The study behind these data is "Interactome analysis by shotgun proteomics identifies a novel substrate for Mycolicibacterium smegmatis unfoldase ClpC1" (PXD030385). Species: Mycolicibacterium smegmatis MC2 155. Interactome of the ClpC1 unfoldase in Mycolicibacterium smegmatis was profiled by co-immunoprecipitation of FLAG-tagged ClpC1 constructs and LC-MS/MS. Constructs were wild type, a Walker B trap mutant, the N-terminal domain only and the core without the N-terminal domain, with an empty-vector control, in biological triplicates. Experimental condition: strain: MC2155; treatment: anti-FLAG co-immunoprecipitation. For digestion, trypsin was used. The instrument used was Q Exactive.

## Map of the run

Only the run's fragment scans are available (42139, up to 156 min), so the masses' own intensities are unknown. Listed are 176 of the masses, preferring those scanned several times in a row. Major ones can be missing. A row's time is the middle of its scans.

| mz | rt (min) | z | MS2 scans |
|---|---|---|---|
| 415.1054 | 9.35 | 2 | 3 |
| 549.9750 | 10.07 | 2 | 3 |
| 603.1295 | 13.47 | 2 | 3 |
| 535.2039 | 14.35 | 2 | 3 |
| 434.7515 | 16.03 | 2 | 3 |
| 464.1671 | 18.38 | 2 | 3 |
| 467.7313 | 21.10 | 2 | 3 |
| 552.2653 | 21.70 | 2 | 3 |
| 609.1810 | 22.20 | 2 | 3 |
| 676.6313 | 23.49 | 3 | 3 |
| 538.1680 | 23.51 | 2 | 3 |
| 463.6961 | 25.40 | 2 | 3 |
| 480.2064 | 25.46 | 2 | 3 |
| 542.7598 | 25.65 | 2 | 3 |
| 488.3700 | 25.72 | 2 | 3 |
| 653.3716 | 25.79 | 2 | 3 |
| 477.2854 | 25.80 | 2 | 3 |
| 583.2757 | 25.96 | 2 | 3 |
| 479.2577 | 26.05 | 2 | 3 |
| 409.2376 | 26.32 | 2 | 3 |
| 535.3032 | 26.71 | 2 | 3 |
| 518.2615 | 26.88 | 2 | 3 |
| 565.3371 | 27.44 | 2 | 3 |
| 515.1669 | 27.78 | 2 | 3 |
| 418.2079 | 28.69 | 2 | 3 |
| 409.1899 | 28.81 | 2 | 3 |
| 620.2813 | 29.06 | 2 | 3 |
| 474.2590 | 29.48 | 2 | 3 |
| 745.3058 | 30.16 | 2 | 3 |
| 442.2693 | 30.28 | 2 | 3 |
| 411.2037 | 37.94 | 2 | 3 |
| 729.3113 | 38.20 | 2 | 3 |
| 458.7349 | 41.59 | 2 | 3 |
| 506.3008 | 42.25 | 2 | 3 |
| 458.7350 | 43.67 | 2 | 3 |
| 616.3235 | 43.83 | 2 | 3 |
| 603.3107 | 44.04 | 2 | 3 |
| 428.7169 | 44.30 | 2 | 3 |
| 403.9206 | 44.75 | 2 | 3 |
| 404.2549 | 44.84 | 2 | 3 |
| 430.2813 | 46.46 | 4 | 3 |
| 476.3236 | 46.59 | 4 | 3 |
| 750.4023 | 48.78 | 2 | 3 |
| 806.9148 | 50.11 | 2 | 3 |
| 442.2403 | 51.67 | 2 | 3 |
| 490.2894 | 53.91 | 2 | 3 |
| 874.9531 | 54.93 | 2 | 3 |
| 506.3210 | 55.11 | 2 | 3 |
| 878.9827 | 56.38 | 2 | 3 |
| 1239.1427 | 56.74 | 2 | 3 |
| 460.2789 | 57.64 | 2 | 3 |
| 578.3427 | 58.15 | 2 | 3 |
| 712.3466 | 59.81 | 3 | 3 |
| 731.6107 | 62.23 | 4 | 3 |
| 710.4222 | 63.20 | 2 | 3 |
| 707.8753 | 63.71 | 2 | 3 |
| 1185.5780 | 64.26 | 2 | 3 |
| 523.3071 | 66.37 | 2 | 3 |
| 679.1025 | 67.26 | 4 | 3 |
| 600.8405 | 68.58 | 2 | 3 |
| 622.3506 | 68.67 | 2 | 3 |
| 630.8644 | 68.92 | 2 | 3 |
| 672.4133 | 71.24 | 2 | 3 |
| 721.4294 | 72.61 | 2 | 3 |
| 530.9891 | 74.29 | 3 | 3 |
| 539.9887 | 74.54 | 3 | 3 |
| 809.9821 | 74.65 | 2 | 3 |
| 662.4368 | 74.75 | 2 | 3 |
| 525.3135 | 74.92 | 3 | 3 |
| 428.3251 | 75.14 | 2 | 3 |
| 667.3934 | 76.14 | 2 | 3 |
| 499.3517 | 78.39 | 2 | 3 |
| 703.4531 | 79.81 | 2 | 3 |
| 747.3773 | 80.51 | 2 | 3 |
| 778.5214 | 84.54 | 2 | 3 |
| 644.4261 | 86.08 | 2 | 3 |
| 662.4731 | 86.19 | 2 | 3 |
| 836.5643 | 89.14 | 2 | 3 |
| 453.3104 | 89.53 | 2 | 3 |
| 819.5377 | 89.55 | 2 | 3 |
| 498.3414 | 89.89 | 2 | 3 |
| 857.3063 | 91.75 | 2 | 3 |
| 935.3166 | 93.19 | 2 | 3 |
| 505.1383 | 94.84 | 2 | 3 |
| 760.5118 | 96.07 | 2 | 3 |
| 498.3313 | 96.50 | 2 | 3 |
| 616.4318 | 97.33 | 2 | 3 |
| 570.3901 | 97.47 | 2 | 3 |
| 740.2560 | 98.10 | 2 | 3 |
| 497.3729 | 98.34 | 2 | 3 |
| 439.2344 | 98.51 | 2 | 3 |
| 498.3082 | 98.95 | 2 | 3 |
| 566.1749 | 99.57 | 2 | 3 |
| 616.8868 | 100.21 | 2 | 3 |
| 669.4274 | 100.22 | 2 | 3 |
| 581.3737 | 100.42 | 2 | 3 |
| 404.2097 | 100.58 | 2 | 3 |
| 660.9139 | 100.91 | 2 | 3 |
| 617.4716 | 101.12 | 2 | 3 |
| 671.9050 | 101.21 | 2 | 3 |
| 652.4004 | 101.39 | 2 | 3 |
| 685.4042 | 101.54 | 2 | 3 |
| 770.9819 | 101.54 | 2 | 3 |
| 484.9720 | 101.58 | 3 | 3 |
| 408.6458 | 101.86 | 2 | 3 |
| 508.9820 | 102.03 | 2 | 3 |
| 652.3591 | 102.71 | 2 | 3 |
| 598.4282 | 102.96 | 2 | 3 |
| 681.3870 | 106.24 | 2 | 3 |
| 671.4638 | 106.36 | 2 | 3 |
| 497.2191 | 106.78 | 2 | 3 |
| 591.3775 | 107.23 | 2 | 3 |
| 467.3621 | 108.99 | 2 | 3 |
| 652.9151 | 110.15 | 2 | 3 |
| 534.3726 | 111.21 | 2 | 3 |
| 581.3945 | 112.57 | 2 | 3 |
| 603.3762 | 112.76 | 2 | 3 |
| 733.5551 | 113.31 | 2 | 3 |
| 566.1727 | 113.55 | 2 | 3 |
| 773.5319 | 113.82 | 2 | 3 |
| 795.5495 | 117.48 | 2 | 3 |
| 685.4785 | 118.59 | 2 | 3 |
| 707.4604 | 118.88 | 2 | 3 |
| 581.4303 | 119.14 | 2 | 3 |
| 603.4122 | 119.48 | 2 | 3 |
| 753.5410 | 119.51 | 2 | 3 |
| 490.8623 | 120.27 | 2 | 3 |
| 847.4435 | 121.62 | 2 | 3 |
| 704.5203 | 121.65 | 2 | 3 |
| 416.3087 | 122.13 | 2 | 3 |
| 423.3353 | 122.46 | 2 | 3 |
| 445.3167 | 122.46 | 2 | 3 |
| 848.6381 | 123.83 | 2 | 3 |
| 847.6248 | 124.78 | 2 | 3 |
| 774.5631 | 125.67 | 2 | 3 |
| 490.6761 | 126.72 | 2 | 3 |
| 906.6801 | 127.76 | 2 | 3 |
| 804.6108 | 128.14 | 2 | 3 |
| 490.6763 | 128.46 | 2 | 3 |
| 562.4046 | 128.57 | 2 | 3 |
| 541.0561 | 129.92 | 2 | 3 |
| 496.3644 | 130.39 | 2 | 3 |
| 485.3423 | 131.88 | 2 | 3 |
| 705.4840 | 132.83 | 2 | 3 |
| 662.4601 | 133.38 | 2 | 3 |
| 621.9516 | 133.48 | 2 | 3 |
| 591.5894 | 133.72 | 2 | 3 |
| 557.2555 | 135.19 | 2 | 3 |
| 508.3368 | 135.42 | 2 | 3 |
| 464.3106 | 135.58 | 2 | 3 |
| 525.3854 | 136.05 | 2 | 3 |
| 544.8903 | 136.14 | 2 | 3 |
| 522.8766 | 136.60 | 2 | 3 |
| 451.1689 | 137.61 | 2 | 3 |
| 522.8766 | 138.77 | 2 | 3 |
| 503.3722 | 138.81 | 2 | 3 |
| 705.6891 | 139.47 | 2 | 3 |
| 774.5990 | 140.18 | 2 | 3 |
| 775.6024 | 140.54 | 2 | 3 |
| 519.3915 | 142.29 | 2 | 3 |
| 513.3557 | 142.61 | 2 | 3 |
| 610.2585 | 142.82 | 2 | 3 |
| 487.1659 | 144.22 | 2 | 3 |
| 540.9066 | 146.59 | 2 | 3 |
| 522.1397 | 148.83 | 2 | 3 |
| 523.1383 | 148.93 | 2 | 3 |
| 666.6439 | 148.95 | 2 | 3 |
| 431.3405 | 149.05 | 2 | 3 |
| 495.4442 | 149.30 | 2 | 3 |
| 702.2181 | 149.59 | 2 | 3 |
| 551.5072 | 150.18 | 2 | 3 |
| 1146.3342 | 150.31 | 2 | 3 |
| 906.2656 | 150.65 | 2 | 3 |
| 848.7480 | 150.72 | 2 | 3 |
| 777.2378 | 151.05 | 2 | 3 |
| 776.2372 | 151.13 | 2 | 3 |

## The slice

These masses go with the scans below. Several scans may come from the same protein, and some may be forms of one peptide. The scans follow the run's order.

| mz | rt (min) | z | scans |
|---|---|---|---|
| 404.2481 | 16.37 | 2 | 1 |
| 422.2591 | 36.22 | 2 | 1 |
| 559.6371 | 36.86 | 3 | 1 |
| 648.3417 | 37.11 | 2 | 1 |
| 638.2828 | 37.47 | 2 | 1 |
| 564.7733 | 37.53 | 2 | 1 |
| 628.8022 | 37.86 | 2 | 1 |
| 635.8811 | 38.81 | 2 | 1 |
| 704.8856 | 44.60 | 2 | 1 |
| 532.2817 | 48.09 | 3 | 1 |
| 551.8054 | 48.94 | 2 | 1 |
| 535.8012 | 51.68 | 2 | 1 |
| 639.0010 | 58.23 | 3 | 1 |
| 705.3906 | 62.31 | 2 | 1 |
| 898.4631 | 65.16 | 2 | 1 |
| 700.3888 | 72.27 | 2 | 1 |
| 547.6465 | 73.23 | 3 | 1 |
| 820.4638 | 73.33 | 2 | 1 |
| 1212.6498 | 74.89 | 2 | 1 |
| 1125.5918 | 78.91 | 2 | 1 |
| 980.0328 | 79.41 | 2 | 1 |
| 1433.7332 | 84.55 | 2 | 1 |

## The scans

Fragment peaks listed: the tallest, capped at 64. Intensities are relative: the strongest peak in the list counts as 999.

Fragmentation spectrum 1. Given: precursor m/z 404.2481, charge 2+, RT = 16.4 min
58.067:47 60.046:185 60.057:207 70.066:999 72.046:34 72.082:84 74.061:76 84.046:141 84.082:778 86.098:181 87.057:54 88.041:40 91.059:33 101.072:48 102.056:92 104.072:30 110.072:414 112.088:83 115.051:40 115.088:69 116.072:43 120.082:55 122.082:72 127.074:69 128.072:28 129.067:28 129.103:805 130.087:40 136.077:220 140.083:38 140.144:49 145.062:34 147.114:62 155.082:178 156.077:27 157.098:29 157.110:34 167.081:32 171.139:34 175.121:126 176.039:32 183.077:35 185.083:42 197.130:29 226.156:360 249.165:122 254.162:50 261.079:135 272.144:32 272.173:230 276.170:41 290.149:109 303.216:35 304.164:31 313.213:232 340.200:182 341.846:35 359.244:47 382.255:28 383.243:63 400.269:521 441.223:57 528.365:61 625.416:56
Peak assignments:
147.11  y1
303.22  y2
400.27  y3
528.37  y4
625.42  y5
313.21  y5++
183.08  b2
129.10  y1-H2O
130.09  y1-NH3
383.24  y3-NH3
84.05  a1
155.08  a2
70.07  immonium P
84.08  immonium K-NH3
101.07  immonium Q
112.09  immonium R-NH3
Top hit: [Gln->pyro-Glu]-QAPKPRK (very likely)
Source protein: Dermcidin (DCD, P81605, Homo sapiens), a common contaminant

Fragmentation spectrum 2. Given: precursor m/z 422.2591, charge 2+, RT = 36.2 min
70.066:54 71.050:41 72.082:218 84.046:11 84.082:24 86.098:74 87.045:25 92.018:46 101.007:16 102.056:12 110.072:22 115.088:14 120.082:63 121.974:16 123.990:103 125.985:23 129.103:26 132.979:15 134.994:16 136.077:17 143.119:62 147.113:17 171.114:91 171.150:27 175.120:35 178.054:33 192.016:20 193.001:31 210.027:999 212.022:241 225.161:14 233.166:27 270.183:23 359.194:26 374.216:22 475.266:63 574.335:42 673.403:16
Peak assignments:
175.12  y1
374.22  y4
475.27  y5
574.34  y6
673.40  y7
171.11  b2
270.18  b3
143.12  a2
72.08  immonium V
Top hit: VAVVTGAAR (near certain)
Source protein: 3-oxoacyl-acyl-carrier protein reductase FabG4 (fabG4, I7G1P3)

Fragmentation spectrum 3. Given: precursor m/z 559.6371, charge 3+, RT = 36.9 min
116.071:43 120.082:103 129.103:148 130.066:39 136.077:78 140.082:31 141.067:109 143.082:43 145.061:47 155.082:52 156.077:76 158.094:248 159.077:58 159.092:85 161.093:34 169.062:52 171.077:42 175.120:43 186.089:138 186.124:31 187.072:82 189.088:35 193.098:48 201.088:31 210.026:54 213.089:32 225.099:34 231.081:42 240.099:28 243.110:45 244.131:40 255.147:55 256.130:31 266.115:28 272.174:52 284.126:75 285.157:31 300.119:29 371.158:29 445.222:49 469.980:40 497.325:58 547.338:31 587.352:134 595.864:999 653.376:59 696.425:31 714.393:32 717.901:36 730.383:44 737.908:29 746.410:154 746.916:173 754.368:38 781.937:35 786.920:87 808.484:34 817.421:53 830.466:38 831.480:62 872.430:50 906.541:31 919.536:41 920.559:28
Peak assignments:
175.12  y1
272.17  y2
497.33  y4
696.43  y6
547.34  y10++
595.86  y11++
653.38  y12++
717.90  y13++
746.41  y14++
781.94  y15++
186.09  b2
243.11  b3
255.15  y2-NH3
906.54  y8-NH3
587.35  y11-NH3++
169.06  b2-NH3
225.10  b3-H2O
158.09  a2
155.08  int(PG)
159.08  int(GE-CO)
187.07  int(GE)
213.09  int(DP)
746.92  y14++ isotope
Top hit: NAGEDPGLARQAPKPR (near certain)
Source protein: Dermcidin (DCD, P81605, Homo sapiens), a common contaminant

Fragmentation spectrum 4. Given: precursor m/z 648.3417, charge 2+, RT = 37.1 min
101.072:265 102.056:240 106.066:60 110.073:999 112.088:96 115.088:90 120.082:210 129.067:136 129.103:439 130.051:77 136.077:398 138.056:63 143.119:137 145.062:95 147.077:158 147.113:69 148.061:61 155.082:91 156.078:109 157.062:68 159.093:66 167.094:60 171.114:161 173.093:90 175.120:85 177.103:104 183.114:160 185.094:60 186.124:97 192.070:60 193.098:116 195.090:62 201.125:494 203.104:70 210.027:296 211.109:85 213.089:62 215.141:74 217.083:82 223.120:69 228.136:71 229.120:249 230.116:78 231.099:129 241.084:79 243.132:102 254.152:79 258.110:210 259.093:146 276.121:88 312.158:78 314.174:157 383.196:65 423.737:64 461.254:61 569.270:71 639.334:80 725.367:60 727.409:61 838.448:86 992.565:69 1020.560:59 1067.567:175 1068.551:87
Peak assignments:
148.06  y1
276.12  y2
569.27  y5
725.37  y6
838.45  y7
1067.57  y9
229.12  b2
727.41  b6
461.25  b8++
1020.56  b9
130.05  y1-H2O
258.11  y2-H2O
259.09  y2-NH3
211.11  b2-H2O
312.16  b3-H2O
423.74  b7-H2O++
102.06  a1
201.13  a2
992.57  a9
639.33  parent-H2O++
101.07  immonium Q
110.07  immonium H
112.09  immonium R-NH3
Top hit: EVTQLRHGVQE (near certain)
Source protein: Keratin, type I cytoskeletal 9 (KRT9, P35527, Homo sapiens) (or a close relative), a common contaminant

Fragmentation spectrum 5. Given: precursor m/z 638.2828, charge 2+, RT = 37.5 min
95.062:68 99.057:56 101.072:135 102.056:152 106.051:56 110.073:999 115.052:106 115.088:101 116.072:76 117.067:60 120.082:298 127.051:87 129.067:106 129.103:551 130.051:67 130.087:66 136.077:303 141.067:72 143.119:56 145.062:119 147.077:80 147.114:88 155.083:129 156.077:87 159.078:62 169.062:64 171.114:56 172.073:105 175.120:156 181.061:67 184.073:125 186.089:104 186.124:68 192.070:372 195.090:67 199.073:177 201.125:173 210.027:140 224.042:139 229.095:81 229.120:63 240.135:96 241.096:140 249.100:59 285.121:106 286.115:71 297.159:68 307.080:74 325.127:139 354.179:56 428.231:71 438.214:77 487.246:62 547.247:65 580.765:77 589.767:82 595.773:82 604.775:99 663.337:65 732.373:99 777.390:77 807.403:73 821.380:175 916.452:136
Peak assignments: no ion series assigned
Top hit: not identified

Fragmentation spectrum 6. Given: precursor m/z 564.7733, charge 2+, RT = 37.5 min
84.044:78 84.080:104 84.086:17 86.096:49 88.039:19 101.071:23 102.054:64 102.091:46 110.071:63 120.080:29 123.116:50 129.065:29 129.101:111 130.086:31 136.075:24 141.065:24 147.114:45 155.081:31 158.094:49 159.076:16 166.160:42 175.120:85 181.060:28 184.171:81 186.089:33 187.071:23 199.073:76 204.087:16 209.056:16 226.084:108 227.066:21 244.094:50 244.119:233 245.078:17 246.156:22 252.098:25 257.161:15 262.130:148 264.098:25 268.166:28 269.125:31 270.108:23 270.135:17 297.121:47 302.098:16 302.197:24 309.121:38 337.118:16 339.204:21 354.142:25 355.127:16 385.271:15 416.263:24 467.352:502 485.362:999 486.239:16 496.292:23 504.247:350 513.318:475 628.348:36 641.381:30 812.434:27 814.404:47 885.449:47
Peak assignments:
175.12  y1
246.16  y2
416.26  y4
513.32  y5
257.16  y5++
628.35  y6
814.40  y8
885.45  y9
244.09  b2
158.09  y1-NH3
496.29  y5-NH3
226.08  b2-H2O
227.07  b2-NH3
297.12  b3-H2O
354.14  b4-H2O
355.13  b4-NH3
102.05  a1
268.17  int(PGL)
270.11  int(DPG)
302.10  int(GED)
339.20  int(PGLA)
84.04  immonium E-H2O
86.10  immonium L/I
88.04  immonium D
Top hit: ENAGEDPGLAR (near certain)
Source protein: Dermcidin (DCD, P81605, Homo sapiens), a common contaminant

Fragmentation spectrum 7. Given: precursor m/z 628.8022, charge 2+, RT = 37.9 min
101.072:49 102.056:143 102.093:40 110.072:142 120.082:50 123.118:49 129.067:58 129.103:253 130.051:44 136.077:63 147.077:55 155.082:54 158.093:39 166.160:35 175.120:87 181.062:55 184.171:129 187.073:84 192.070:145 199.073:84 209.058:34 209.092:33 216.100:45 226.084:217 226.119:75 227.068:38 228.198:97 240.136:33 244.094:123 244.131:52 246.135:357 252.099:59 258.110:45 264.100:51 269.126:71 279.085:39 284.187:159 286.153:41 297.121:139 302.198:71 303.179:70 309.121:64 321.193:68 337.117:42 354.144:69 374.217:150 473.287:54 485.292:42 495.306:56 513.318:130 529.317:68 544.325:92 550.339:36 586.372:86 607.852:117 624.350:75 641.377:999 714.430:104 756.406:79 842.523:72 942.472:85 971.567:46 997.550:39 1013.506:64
Compared with scan 6, this peptide measures about 128.06 Da heavier. Recurring here: that scan's b2. Shifted by that mass, divided by the ion's charge: that scan's y1 to 303.18 (y2 here), y2 to 374.22 (y3 here), y4 to 544.33 (y5 here), y5 to 641.38 (y6 here), y5++ to 321.19 (y6++ here).
Peak assignments:
147.08  y1
303.18  y2
374.22  y3
544.33  y5
641.38  y6
321.19  y6++
756.41  y7
942.47  y9
1013.51  y10
244.09  b2
129.07  y1-H2O
130.05  y1-NH3
286.15  y2-NH3
624.35  y6-NH3
226.08  b2-H2O
227.07  b2-NH3
297.12  b3-H2O
354.14  b4-H2O
102.06  a1
216.10  a2
155.08  int(PG)
187.07  int(GE)
258.11  int(AGE)
495.31  int(PGLAR)
101.07  immonium Q
Top hit: ENAGEDPGLARQ (near certain)
Source protein: Dermcidin (DCD, P81605, Homo sapiens), a common contaminant

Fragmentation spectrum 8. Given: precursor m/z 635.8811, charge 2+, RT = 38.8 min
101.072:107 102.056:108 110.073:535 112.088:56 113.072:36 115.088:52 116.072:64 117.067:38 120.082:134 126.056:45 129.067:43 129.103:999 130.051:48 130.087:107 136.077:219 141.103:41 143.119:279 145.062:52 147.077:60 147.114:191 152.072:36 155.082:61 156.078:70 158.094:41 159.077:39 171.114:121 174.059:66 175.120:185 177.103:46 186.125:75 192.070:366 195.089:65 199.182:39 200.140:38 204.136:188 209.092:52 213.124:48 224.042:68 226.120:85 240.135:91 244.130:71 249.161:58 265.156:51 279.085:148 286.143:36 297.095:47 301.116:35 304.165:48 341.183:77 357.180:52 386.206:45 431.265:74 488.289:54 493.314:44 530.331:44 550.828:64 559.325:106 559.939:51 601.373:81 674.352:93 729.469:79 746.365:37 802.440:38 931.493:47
Peak assignments:
147.11  y1
204.14  y2
431.27  y5
530.33  y6
601.37  y7
729.47  y8
493.31  y11++
550.83  y12++
171.11  b2
286.14  b3
129.10  y1-H2O
130.09  y1-NH3
186.13  y2-H2O
143.12  a2
357.18  int(LDGA)
Top hit: GLDGAKKAVGGLGK (near certain)
Source protein: Dermcidin (DCD, P81605, Homo sapiens), a common contaminant

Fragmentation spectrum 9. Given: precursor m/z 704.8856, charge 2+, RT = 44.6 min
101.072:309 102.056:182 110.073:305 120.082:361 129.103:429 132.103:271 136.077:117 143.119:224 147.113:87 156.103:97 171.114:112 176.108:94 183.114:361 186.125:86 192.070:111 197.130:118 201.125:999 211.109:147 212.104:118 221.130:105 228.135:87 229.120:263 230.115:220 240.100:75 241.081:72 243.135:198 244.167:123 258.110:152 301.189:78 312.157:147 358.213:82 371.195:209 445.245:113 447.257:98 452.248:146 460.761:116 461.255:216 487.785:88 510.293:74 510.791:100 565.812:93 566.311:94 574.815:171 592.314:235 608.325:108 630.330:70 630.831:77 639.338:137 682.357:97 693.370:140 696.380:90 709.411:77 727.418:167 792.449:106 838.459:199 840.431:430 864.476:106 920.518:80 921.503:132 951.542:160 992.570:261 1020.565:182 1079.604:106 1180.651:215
Against scan 4, the neutral mass is about 113.09 Da heavier. Recurring here: scan 4's b2, b6, b8++ and b9. Moved by the same mass: scan 4's y5 to 682.36 (y6 here), y6 to 838.46 (y7 here), y7 to 951.54 (y8 here), y9 to 1180.65 (y10 here).
Peak assignments:
132.10  y1
682.36  y6
838.46  y7
951.54  y8
1079.60  y9
1180.65  y10
229.12  b2
727.42  b6
864.48  b7
921.50  b8
461.26  b8++
1020.57  b9
510.79  b9++
574.82  b10++
639.34  b11++
243.14  y2-H2O
371.20  y3-H2O
211.11  b2-H2O
312.16  b3-H2O
709.41  b6-H2O
452.25  b8-H2O++
565.81  b10-H2O++
630.33  b11-H2O++
630.83  b11-NH3++
102.06  a1
201.13  a2
992.57  a9
696.38  parent-NH3++
212.10  int(TQ-H2O)
228.14  int(VQ)
230.12  int(TQ)
240.10  int(QE-H2O)
258.11  int(QE)
101.07  immonium Q
110.07  immonium H
566.31  b10-H2O++ isotope
Top hit: EVTQLRHGVQEL (near certain)
Source protein: Keratin, type I cytoskeletal 9 (KRT9, P35527, Homo sapiens) (or a close relative), a common contaminant

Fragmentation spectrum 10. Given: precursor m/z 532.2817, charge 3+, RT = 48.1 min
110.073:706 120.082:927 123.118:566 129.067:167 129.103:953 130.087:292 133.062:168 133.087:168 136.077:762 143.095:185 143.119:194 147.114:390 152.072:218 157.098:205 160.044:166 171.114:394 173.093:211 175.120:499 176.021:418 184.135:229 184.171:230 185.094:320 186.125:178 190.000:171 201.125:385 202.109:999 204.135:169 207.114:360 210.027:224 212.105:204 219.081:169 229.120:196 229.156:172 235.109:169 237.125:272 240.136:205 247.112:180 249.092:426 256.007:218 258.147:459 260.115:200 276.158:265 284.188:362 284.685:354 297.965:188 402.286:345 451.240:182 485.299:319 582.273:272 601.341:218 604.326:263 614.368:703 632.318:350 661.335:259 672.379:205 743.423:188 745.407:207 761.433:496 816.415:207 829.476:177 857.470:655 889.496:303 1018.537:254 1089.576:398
Peak assignments:
175.12  y1
402.29  y3
614.37  y5
761.43  y6
889.50  y7
1018.54  y8
1089.58  y9
171.11  b2
661.34  b12++
743.42  y6-H2O
143.12  a2
120.08  immonium F
136.08  immonium Y
Top hit: IGATYAEQFPDKVR (near certain)
Source protein: Tripeptidyl-peptidase B Serine peptidase MEROPS family S33 (MSMEI_4195, I7G4U3)

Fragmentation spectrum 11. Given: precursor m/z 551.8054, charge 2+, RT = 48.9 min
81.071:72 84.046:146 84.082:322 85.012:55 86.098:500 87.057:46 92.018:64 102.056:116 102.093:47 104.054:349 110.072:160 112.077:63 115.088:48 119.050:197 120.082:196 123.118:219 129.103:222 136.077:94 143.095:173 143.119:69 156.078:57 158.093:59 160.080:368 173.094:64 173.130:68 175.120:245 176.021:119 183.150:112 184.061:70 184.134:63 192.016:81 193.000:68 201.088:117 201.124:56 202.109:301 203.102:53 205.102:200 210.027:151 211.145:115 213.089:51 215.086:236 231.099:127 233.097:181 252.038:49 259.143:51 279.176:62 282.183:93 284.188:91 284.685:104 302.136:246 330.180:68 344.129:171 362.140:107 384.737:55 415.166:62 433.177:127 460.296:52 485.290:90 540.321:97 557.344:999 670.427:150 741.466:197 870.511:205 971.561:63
Peak assignments:
175.12  y1
460.30  y4
557.34  y5
279.18  y5++
670.43  y6
741.47  y7
870.51  y8
971.56  y9
233.10  b2
362.14  b3
433.18  b4
158.09  y1-NH3
259.14  y2-NH3
330.18  y3-NH3
540.32  y5-NH3
215.09  b2-H2O
344.13  b3-H2O
415.17  b4-H2O
205.10  a2
173.09  int(AT)
183.15  int(IP-CO)
201.09  int(EA)
203.10  int(TE-CO)
211.15  int(IP)
213.09  int(TE-H2O)
231.10  int(TE)
282.18  int(AIP)
302.14  int(TEA)
84.05  immonium E-H2O
86.10  immonium L/I
102.06  immonium E
104.05  immonium M
Top hit: MTEAIPLATR (near certain)
Source protein: 3-oxoacyl-acyl-carrier protein reductase FabG4 (fabG4, I7G1P3)

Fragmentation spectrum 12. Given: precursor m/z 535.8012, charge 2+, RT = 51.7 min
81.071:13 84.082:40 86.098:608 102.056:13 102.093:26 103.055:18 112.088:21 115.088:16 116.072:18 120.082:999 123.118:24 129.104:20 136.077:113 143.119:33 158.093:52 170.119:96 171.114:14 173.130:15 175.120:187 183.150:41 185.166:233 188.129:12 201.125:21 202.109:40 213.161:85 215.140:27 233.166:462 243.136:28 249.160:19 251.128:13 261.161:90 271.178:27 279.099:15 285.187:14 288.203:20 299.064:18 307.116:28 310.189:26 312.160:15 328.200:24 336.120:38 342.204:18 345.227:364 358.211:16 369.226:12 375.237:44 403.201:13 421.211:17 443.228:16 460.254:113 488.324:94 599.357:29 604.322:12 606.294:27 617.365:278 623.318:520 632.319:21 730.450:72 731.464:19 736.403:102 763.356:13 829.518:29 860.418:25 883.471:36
Peak assignments: no ion series assigned
Top hit: unidentified

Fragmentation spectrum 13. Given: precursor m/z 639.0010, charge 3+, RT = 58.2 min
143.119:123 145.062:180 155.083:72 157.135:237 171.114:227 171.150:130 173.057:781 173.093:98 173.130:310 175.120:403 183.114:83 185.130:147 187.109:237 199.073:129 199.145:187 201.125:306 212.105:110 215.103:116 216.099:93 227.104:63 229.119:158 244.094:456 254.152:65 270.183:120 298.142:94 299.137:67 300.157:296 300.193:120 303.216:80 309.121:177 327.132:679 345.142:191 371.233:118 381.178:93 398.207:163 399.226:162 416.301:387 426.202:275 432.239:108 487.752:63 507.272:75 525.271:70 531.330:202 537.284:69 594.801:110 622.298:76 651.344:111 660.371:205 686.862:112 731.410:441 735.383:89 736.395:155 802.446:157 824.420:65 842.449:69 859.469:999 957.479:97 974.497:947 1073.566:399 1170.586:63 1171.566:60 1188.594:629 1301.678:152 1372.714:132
Peak assignments:
175.12  y1
303.22  y2
416.30  y3
531.33  y4
660.37  y5
731.41  y6
802.45  y7
859.47  y8
974.50  y9
487.75  y9++
1073.57  y10
537.28  y10++
1188.59  y11
594.80  y11++
1301.68  y12
651.34  y12++
1372.71  y13
686.86  y13++
736.40  y14++
173.06  b2
244.09  b3
345.14  b4
842.45  y8-NH3
957.48  y9-NH3
1170.59  y11-H2O
1171.57  y11-NH3
327.13  b4-H2O
426.20  b5-H2O
525.27  b6-H2O
824.42  b9-H2O
145.06  a2
216.10  a3
143.12  int(VA-CO)
155.08  int(AT-H2O)
157.14  int(AI-CO)
171.11  int(VA)
171.15  int(VV-CO)
173.09  int(AT)
173.13  int(TV-CO)
183.11  int(TV-H2O)
185.13  int(AI)
187.11  int(DV-CO)
199.15  int(VV)
201.13  int(TV)
215.10  int(DV)
229.12  int(ID)
270.18  int(VVA)
300.16  int(AID)
300.19  int(TVV)
371.23  int(ATVV)
399.23  int(VAID)
Top hit: DGATVVAIDVDGAAEDLKR (near certain)
Source protein: 3-oxoacyl-acyl-carrier protein reductase FabG4 (fabG4, I7G1P3)

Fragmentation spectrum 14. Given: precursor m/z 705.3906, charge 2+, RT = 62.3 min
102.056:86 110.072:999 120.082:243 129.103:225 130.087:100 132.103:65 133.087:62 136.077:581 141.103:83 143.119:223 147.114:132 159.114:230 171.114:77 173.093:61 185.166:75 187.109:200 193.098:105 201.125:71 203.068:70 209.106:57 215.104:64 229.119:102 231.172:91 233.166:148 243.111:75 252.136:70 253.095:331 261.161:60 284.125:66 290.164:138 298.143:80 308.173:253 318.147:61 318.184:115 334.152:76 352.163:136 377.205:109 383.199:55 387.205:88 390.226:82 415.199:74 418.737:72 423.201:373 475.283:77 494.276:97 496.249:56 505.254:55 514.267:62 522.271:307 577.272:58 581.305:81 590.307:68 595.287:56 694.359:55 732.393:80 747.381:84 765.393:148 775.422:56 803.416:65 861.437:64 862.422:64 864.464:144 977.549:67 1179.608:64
Peak assignments:
132.10  y1
231.17  y2
171.11  b2
308.17  b3
423.20  b4
522.27  b5
765.39  b7
383.20  b7++
864.46  b8
977.55  b9
1179.61  b11
590.31  b11++
290.16  b3-H2O
747.38  b7-H2O
581.31  b11-H2O++
143.12  a2
494.28  a5
352.16  int(VHD)
110.07  immonium H
Top hit: AVHDVKDVLDSVL (near certain)
Source protein: Dermcidin (DCD, P81605, Homo sapiens), a common contaminant

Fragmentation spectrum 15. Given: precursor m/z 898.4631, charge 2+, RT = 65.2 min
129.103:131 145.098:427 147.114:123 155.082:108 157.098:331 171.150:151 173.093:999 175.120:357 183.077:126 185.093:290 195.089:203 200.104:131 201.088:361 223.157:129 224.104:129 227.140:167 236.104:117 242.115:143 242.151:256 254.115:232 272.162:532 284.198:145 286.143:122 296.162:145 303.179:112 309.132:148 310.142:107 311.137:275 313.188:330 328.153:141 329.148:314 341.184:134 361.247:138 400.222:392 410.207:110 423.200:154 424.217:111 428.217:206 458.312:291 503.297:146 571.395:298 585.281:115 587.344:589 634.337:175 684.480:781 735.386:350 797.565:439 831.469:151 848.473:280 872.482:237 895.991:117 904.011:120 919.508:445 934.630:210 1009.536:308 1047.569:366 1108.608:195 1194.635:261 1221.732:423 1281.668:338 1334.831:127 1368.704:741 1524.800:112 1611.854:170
Peak assignments:
175.12  y1
303.18  y3
503.30  y5
634.34  y6
735.39  y7
848.47  y8
919.51  y9
1047.57  y10
1194.64  y11
1281.67  y12
1368.70  y13
1524.80  y15
185.09  b2
329.15  b4
428.22  b5
254.12  b3-H2O
311.14  b4-H2O
410.21  b5-H2O
157.10  a2
400.22  a5
224.10  int(PSG-H2O)
242.12  int(PSG)
242.15  int(LAG)
272.16  int(SLA)
313.19  int(QAL)
341.18  int(PSGV)
Top hit: SPSGVSSFQALTMSLAGR (near certain)
Source protein: Amino acid carrier protein (MSMEG_1052, A0QRB1)

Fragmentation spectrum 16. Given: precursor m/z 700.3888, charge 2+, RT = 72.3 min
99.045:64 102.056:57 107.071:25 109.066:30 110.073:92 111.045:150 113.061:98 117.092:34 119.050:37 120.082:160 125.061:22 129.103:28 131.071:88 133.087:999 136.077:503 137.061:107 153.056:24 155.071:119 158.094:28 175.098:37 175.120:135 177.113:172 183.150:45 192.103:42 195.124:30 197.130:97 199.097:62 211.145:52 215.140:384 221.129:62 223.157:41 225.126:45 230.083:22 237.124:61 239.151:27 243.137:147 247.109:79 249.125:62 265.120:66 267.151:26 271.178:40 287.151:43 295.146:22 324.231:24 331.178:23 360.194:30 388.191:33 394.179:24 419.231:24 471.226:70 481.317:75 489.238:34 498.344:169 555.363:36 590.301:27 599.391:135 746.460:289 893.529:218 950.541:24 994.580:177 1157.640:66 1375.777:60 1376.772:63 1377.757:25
Peak assignments:
175.12  y1
498.34  y4
599.39  y5
746.46  y6
893.53  y7
994.58  y8
1157.64  y9
243.14  b2
158.09  y1-NH3
271.18  y2-NH3
481.32  y4-NH3
225.13  b2-H2O
388.19  b3-H2O
489.24  b4-H2O
102.06  a1
215.14  a2
183.15  int(PL-CO)
211.15  int(PL)
221.13  int(TF-CO)
237.12  int(YT-CO)
247.11  int(YT-H2O)
249.13  int(TF)
265.12  int(YT)
267.15  int(FF-CO)
295.15  int(FF)
324.23  int(PLL)
120.08  immonium F
136.08  immonium Y
Top hit: ELYTFFTPLLR (near certain)
Source protein: 3-oxoacyl-acyl-carrier protein reductase FabG4 (fabG4, I7G1P3)

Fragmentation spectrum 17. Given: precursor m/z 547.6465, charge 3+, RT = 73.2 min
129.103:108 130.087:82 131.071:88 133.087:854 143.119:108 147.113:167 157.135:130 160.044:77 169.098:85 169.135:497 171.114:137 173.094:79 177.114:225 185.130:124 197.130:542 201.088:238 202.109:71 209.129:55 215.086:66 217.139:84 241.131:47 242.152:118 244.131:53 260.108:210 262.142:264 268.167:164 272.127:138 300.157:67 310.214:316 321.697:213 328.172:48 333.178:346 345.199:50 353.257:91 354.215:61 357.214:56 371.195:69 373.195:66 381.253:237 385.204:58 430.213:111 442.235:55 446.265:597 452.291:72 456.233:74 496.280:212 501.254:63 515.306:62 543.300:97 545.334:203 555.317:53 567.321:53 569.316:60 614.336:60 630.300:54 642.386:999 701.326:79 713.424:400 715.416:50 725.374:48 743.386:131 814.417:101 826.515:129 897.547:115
Peak assignments:
147.11  y1
262.14  y2
333.18  y3
446.27  y4
545.33  y5
642.39  y6
321.70  y6++
713.42  y7
357.21  y7++
826.52  y8
897.55  y9
260.11  b3
373.20  b4
430.21  b5
543.30  b6
614.34  b7
743.39  b8
814.42  b9
129.10  y1-H2O
130.09  y1-NH3
244.13  y2-H2O
725.37  b8-H2O
345.20  a4
515.31  a6
143.12  int(IG-CO)
157.14  int(LA-CO)
169.10  int(AP)
169.14  int(PV-CO)
171.11  int(IG)
173.09  int(AE-CO)
185.13  int(LA)
197.13  int(PV)
201.09  int(AE)
242.15  int(GLA)
268.17  int(APV)
272.13  int(AEA)
300.16  int(LAD)
310.21  int(PVL)
371.20  int(GLAE)
381.25  int(LAPV)
496.28  int(PVLAD)
Top hit: AGMIGLAEALAPVLADK with an M+1 precursor (near certain)
Source protein: 3-oxoacyl-acyl-carrier protein reductase FabG4 (fabG4, I7G1P3)

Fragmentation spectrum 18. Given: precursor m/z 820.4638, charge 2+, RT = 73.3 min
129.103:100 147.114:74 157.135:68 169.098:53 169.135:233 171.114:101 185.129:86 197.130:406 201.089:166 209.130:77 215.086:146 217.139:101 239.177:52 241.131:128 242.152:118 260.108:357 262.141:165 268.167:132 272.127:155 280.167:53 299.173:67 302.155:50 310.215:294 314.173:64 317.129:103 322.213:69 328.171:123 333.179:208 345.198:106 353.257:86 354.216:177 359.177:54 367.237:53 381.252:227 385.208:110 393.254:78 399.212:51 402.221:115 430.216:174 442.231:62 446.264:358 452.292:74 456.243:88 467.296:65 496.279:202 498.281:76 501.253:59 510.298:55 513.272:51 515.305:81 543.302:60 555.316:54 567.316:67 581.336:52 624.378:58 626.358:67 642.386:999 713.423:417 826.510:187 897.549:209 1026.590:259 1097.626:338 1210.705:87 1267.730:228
Peak assignments:
147.11  y1
262.14  y2
333.18  y3
446.26  y4
642.39  y6
713.42  y7
826.51  y8
897.55  y9
1026.59  y10
1097.63  y11
1210.71  y12
1267.73  y13
260.11  b3
430.22  b5
543.30  b6
129.10  y1-H2O
624.38  y6-H2O
402.22  a5
515.31  a6
157.14  int(LA-CO)
169.10  int(AP)
169.14  int(PV-CO)
171.11  int(IG)
185.13  int(LA)
197.13  int(PV)
201.09  int(AE)
242.15  int(GLA)
268.17  int(APV)
272.13  int(AEA)
302.16  int(GMI)
310.22  int(PVL)
314.17  int(LAE)
359.18  int(GMIG)
381.25  int(LAPV)
385.21  int(LAEA)
496.28  int(PVLAD)
Top hit: AGMIGLAEALAPVLADK (near certain)
Source protein: 3-oxoacyl-acyl-carrier protein reductase FabG4 (fabG4, I7G1P3)

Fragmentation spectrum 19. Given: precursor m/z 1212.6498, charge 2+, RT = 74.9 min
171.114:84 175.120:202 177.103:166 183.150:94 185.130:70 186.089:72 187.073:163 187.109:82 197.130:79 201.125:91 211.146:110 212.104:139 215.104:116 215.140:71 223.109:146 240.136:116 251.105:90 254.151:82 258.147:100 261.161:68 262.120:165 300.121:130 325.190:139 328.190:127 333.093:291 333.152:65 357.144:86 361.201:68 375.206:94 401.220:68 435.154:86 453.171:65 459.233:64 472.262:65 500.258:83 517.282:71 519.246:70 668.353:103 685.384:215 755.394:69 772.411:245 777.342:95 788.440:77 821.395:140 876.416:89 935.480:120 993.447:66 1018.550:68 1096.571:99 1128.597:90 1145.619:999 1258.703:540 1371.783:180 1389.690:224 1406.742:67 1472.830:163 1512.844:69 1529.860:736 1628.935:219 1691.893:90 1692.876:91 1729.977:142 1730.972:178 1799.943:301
Peak assignments:
175.12  y1
361.20  y2
685.38  y5
772.41  y6
935.48  y7
1145.62  y9
1258.70  y10
1371.78  y11
1472.83  y12
1529.86  y13
1628.94  y14
1729.98  y15
171.11  b2
258.15  b3
668.35  y5-NH3
755.39  y6-NH3
1128.60  y9-NH3
1512.84  y13-NH3
240.14  b3-H2O
777.34  b8-H2O
876.42  b9-H2O
183.15  int(LP-CO)
187.07  int(DA)
197.13  int(TI-H2O)
201.13  int(LS)
211.15  int(LP)
212.10  int(PN)
215.14  int(TI)
223.11  int(SY-CO)
251.11  int(SY)
325.19  int(PNL)
1730.97  y15 isotope
Top hit: GLSYSDATVGTILPLYSPNLWR with an M+1 precursor (near certain)
Source protein: Tripeptidyl-peptidase B Serine peptidase MEROPS family S33 (MSMEI_4195, I7G4U3)

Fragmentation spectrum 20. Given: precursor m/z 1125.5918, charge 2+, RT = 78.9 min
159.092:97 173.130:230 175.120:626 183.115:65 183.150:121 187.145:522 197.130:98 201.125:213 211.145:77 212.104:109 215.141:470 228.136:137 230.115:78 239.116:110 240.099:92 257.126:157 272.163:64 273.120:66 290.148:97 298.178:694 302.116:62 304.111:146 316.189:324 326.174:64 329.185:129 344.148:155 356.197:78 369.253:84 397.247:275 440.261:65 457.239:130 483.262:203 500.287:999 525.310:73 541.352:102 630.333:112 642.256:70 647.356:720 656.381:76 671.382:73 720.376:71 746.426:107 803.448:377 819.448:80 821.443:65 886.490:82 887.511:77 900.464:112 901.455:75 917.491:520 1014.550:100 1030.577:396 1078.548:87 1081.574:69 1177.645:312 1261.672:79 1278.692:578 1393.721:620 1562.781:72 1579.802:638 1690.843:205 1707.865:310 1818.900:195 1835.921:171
Peak assignments:
175.12  y1
290.15  y2
500.29  y4
647.36  y5
746.43  y6
803.45  y7
917.49  y8
1030.58  y9
1177.65  y10
1278.69  y11
1393.72  y12
1579.80  y13
1707.87  y14
1835.92  y15
215.14  b2
316.19  b3
671.38  b6
273.12  y2-NH3
483.26  y4-NH3
630.33  y5-NH3
900.46  y8-NH3
1261.67  y11-NH3
1562.78  y13-NH3
1690.84  y14-NH3
1818.90  y15-NH3
197.13  b2-H2O
298.18  b3-H2O
397.25  b4-H2O
525.31  b5-H2O
187.15  a2
173.13  int(TV-CO)
183.12  int(TV-H2O)
183.15  int(PL-CO)
201.13  int(TV)
211.15  int(PL)
228.14  int(VQ)
257.13  int(QQ)
302.12  int(WD)
326.17  int(PLD)
329.19  int(TVQ)
356.20  int(VQQ)
159.09  immonium W
Top hit: TLTVQQWDTFLNGVFPLDR (near certain)
Source protein: Porin MspA (mspA, A0QR29) (or a close relative)

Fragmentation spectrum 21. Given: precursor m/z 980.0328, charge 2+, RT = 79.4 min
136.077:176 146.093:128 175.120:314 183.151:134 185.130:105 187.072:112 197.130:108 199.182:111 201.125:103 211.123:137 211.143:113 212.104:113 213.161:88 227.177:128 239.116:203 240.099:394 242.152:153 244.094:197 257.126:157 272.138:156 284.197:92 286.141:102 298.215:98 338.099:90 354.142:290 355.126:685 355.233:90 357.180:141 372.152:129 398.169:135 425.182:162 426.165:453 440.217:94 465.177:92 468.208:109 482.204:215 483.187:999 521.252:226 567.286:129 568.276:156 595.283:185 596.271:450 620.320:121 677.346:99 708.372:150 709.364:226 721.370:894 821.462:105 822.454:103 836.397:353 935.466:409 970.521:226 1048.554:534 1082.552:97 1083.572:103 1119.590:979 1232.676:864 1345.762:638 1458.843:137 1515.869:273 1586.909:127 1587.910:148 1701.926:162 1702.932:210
Peak assignments:
175.12  y1
521.25  y4
620.32  y5
721.37  y6
836.40  y7
935.47  y8
1048.55  y9
1119.59  y10
1232.68  y11
1345.76  y12
1458.84  y13
1515.87  y14
1586.91  y15
1701.93  y16
257.13  b2
372.15  b3
272.14  y2-NH3
239.12  b2-H2O
240.10  b2-NH3
354.14  b3-H2O
355.13  b3-NH3
425.18  b4-H2O
426.17  b4-NH3
482.20  b5-H2O
483.19  b5-NH3
595.28  b6-H2O
596.27  b6-NH3
708.37  b7-H2O
709.36  b7-NH3
821.46  b8-H2O
970.52  parent-H2O++
185.13  int(LA)
187.07  int(DA)
199.18  int(LL-CO)
201.13  int(TV)
213.16  int(LV)
227.18  int(LL)
242.15  int(AGL)
244.09  int(QD)
284.20  int(GLL)
298.22  int(LLA)
355.23  int(AGLL)
357.18  int(DAGL)
1587.91  y15 isotope
1702.93  y16 isotope
Top hit: QQDAGLLLALVDTVTMNR with an M+1 precursor (near certain)
Source protein: Conserved membrane protein (MSMEI_0310, I7G1K3)

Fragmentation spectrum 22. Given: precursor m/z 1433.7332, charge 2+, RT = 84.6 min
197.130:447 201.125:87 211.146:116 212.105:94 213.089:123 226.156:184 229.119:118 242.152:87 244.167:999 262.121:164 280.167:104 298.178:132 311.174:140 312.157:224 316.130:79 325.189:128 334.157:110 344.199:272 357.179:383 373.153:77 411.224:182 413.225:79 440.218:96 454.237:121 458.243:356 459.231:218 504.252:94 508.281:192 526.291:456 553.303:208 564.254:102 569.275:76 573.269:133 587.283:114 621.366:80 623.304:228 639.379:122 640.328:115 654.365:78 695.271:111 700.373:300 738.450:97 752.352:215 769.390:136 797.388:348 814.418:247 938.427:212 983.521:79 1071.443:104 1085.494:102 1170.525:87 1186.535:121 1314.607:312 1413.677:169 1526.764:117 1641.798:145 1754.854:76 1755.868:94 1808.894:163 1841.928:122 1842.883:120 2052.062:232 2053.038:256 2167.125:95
Peak assignments:
244.17  y2
623.30  y5
752.35  y6
938.43  y7
1085.49  y8
1186.54  y9
1314.61  y11
1413.68  y12
1526.76  y13
1641.80  y14
1754.85  y15
1841.93  y16
2052.06  y18
242.15  b3
357.18  b4
454.24  b5
553.30  b6
700.37  b7
814.42  b8
226.16  y2-H2O
504.25  y4-H2O
797.39  b8-NH3
197.13  int(PV)
201.13  int(LS)
211.15  int(PL)
212.11  int(NP)
213.09  int(DP)
229.12  int(ID)
262.12  int(FN)
280.17  int(PLS-H2O)
298.18  int(PLS)
312.16  int(DPV)
316.13  int(WE)
325.19  int(NPL)
334.16  int(FW)
344.20  int(PVF)
458.24  int(PVFN)
526.29  int(PLSLD)
639.38  int(PLSLDI)
1755.87  y15 isotope
Top hit: AGIDPVFNPLSLDIVGATFWETYDPK with an M+1 precursor (near certain)
Source protein: Amino acid carrier protein (MSMEG_1052, A0QRB1)

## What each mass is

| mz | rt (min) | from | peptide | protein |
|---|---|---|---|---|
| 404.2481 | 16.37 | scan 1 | [Gln->pyro-Glu]-QAPKPRK | DCD of Homo sapiens, a contaminant |
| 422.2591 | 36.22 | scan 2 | VAVVTGAAR | fabG4 |
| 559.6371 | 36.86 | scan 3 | NAGEDPGLARQAPKPR | DCD of Homo sapiens, a contaminant |
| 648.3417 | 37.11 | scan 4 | EVTQLRHGVQE | KRT9 of Homo sapiens (or a close relative), a contaminant |
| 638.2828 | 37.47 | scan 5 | unknown | - |
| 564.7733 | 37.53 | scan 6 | ENAGEDPGLAR | DCD of Homo sapiens, a contaminant |
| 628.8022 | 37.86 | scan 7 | ENAGEDPGLARQ | DCD of Homo sapiens, a contaminant |
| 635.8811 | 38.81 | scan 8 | GLDGAKKAVGGLGK | DCD of Homo sapiens, a contaminant |
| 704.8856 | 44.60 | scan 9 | EVTQLRHGVQEL | KRT9 of Homo sapiens (or a close relative), a contaminant |
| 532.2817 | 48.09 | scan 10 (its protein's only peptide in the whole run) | IGATYAEQFPDKVR | Tripeptidyl-peptidase B Serine peptidase MEROPS family S33 (I7G4U3) (rests on one peptide) |
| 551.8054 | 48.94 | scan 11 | MTEAIPLATR | fabG4 |
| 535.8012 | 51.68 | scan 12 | unknown | - |
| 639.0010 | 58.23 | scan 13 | DGATVVAIDVDGAAEDLKR | fabG4 |
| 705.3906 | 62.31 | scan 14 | AVHDVKDVLDSVL | DCD of Homo sapiens, a contaminant |
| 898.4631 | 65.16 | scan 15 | SPSGVSSFQALTMSLAGR | Amino acid carrier protein (A0QRB1) |
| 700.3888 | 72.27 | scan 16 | ELYTFFTPLLR | fabG4 |
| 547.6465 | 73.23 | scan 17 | AGMIGLAEALAPVLADK with an M+1 precursor | fabG4 |
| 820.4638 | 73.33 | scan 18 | AGMIGLAEALAPVLADK | fabG4 |
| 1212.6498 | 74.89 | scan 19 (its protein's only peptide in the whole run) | GLSYSDATVGTILPLYSPNLWR with an M+1 precursor | Tripeptidyl-peptidase B Serine peptidase MEROPS family S33 (I7G4U3) (rests on one peptide) |
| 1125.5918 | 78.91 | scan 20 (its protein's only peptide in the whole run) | TLTVQQWDTFLNGVFPLDR | mspA (or a close relative) (rests on one peptide) |
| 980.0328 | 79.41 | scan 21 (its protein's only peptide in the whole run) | QQDAGLLLALVDTVTMNR with an M+1 precursor | Conserved membrane protein (I7G1K3) (rests on one peptide) |
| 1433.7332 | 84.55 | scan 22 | AGIDPVFNPLSLDIVGATFWETYDPK with an M+1 precursor | Amino acid carrier protein (A0QRB1) |

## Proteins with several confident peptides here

- Scans 1, 3, 6, 7, 8 and 14: 6 peptides of Dermcidin (DCD, P81605, Homo sapiens), a common contaminant. These scans cover residues 43-60, 69-82 and 98-110 of its 110 residues.
- Scans 2, 11, 13, 16, 17 and 18: 5 peptides of 3-oxoacyl-acyl-carrier protein reductase FabG4 (fabG4, I7G1P3). These scans cover residues 97-107, 211-219, 232-250, 361-377 and 393-402 of its 450 residues.
- Scans 4 and 9: 2 peptides of Keratin, type I cytoskeletal 9 (KRT9, P35527, Homo sapiens), a common contaminant. These scans cover residues 369-380 of its 623 residues.
- Scans 10 and 19: 2 peptides of Tripeptidyl-peptidase B Serine peptidase MEROPS family S33 (MSMEI_4195, I7G4U3). These scans cover residues 230-243 and 317-338 of its 510 residues.
- Scans 15 and 22: 2 peptides of Amino acid carrier protein (MSMEG_1052, A0QRB1). These scans cover residues 53-70 and 479-504 of its 514 residues.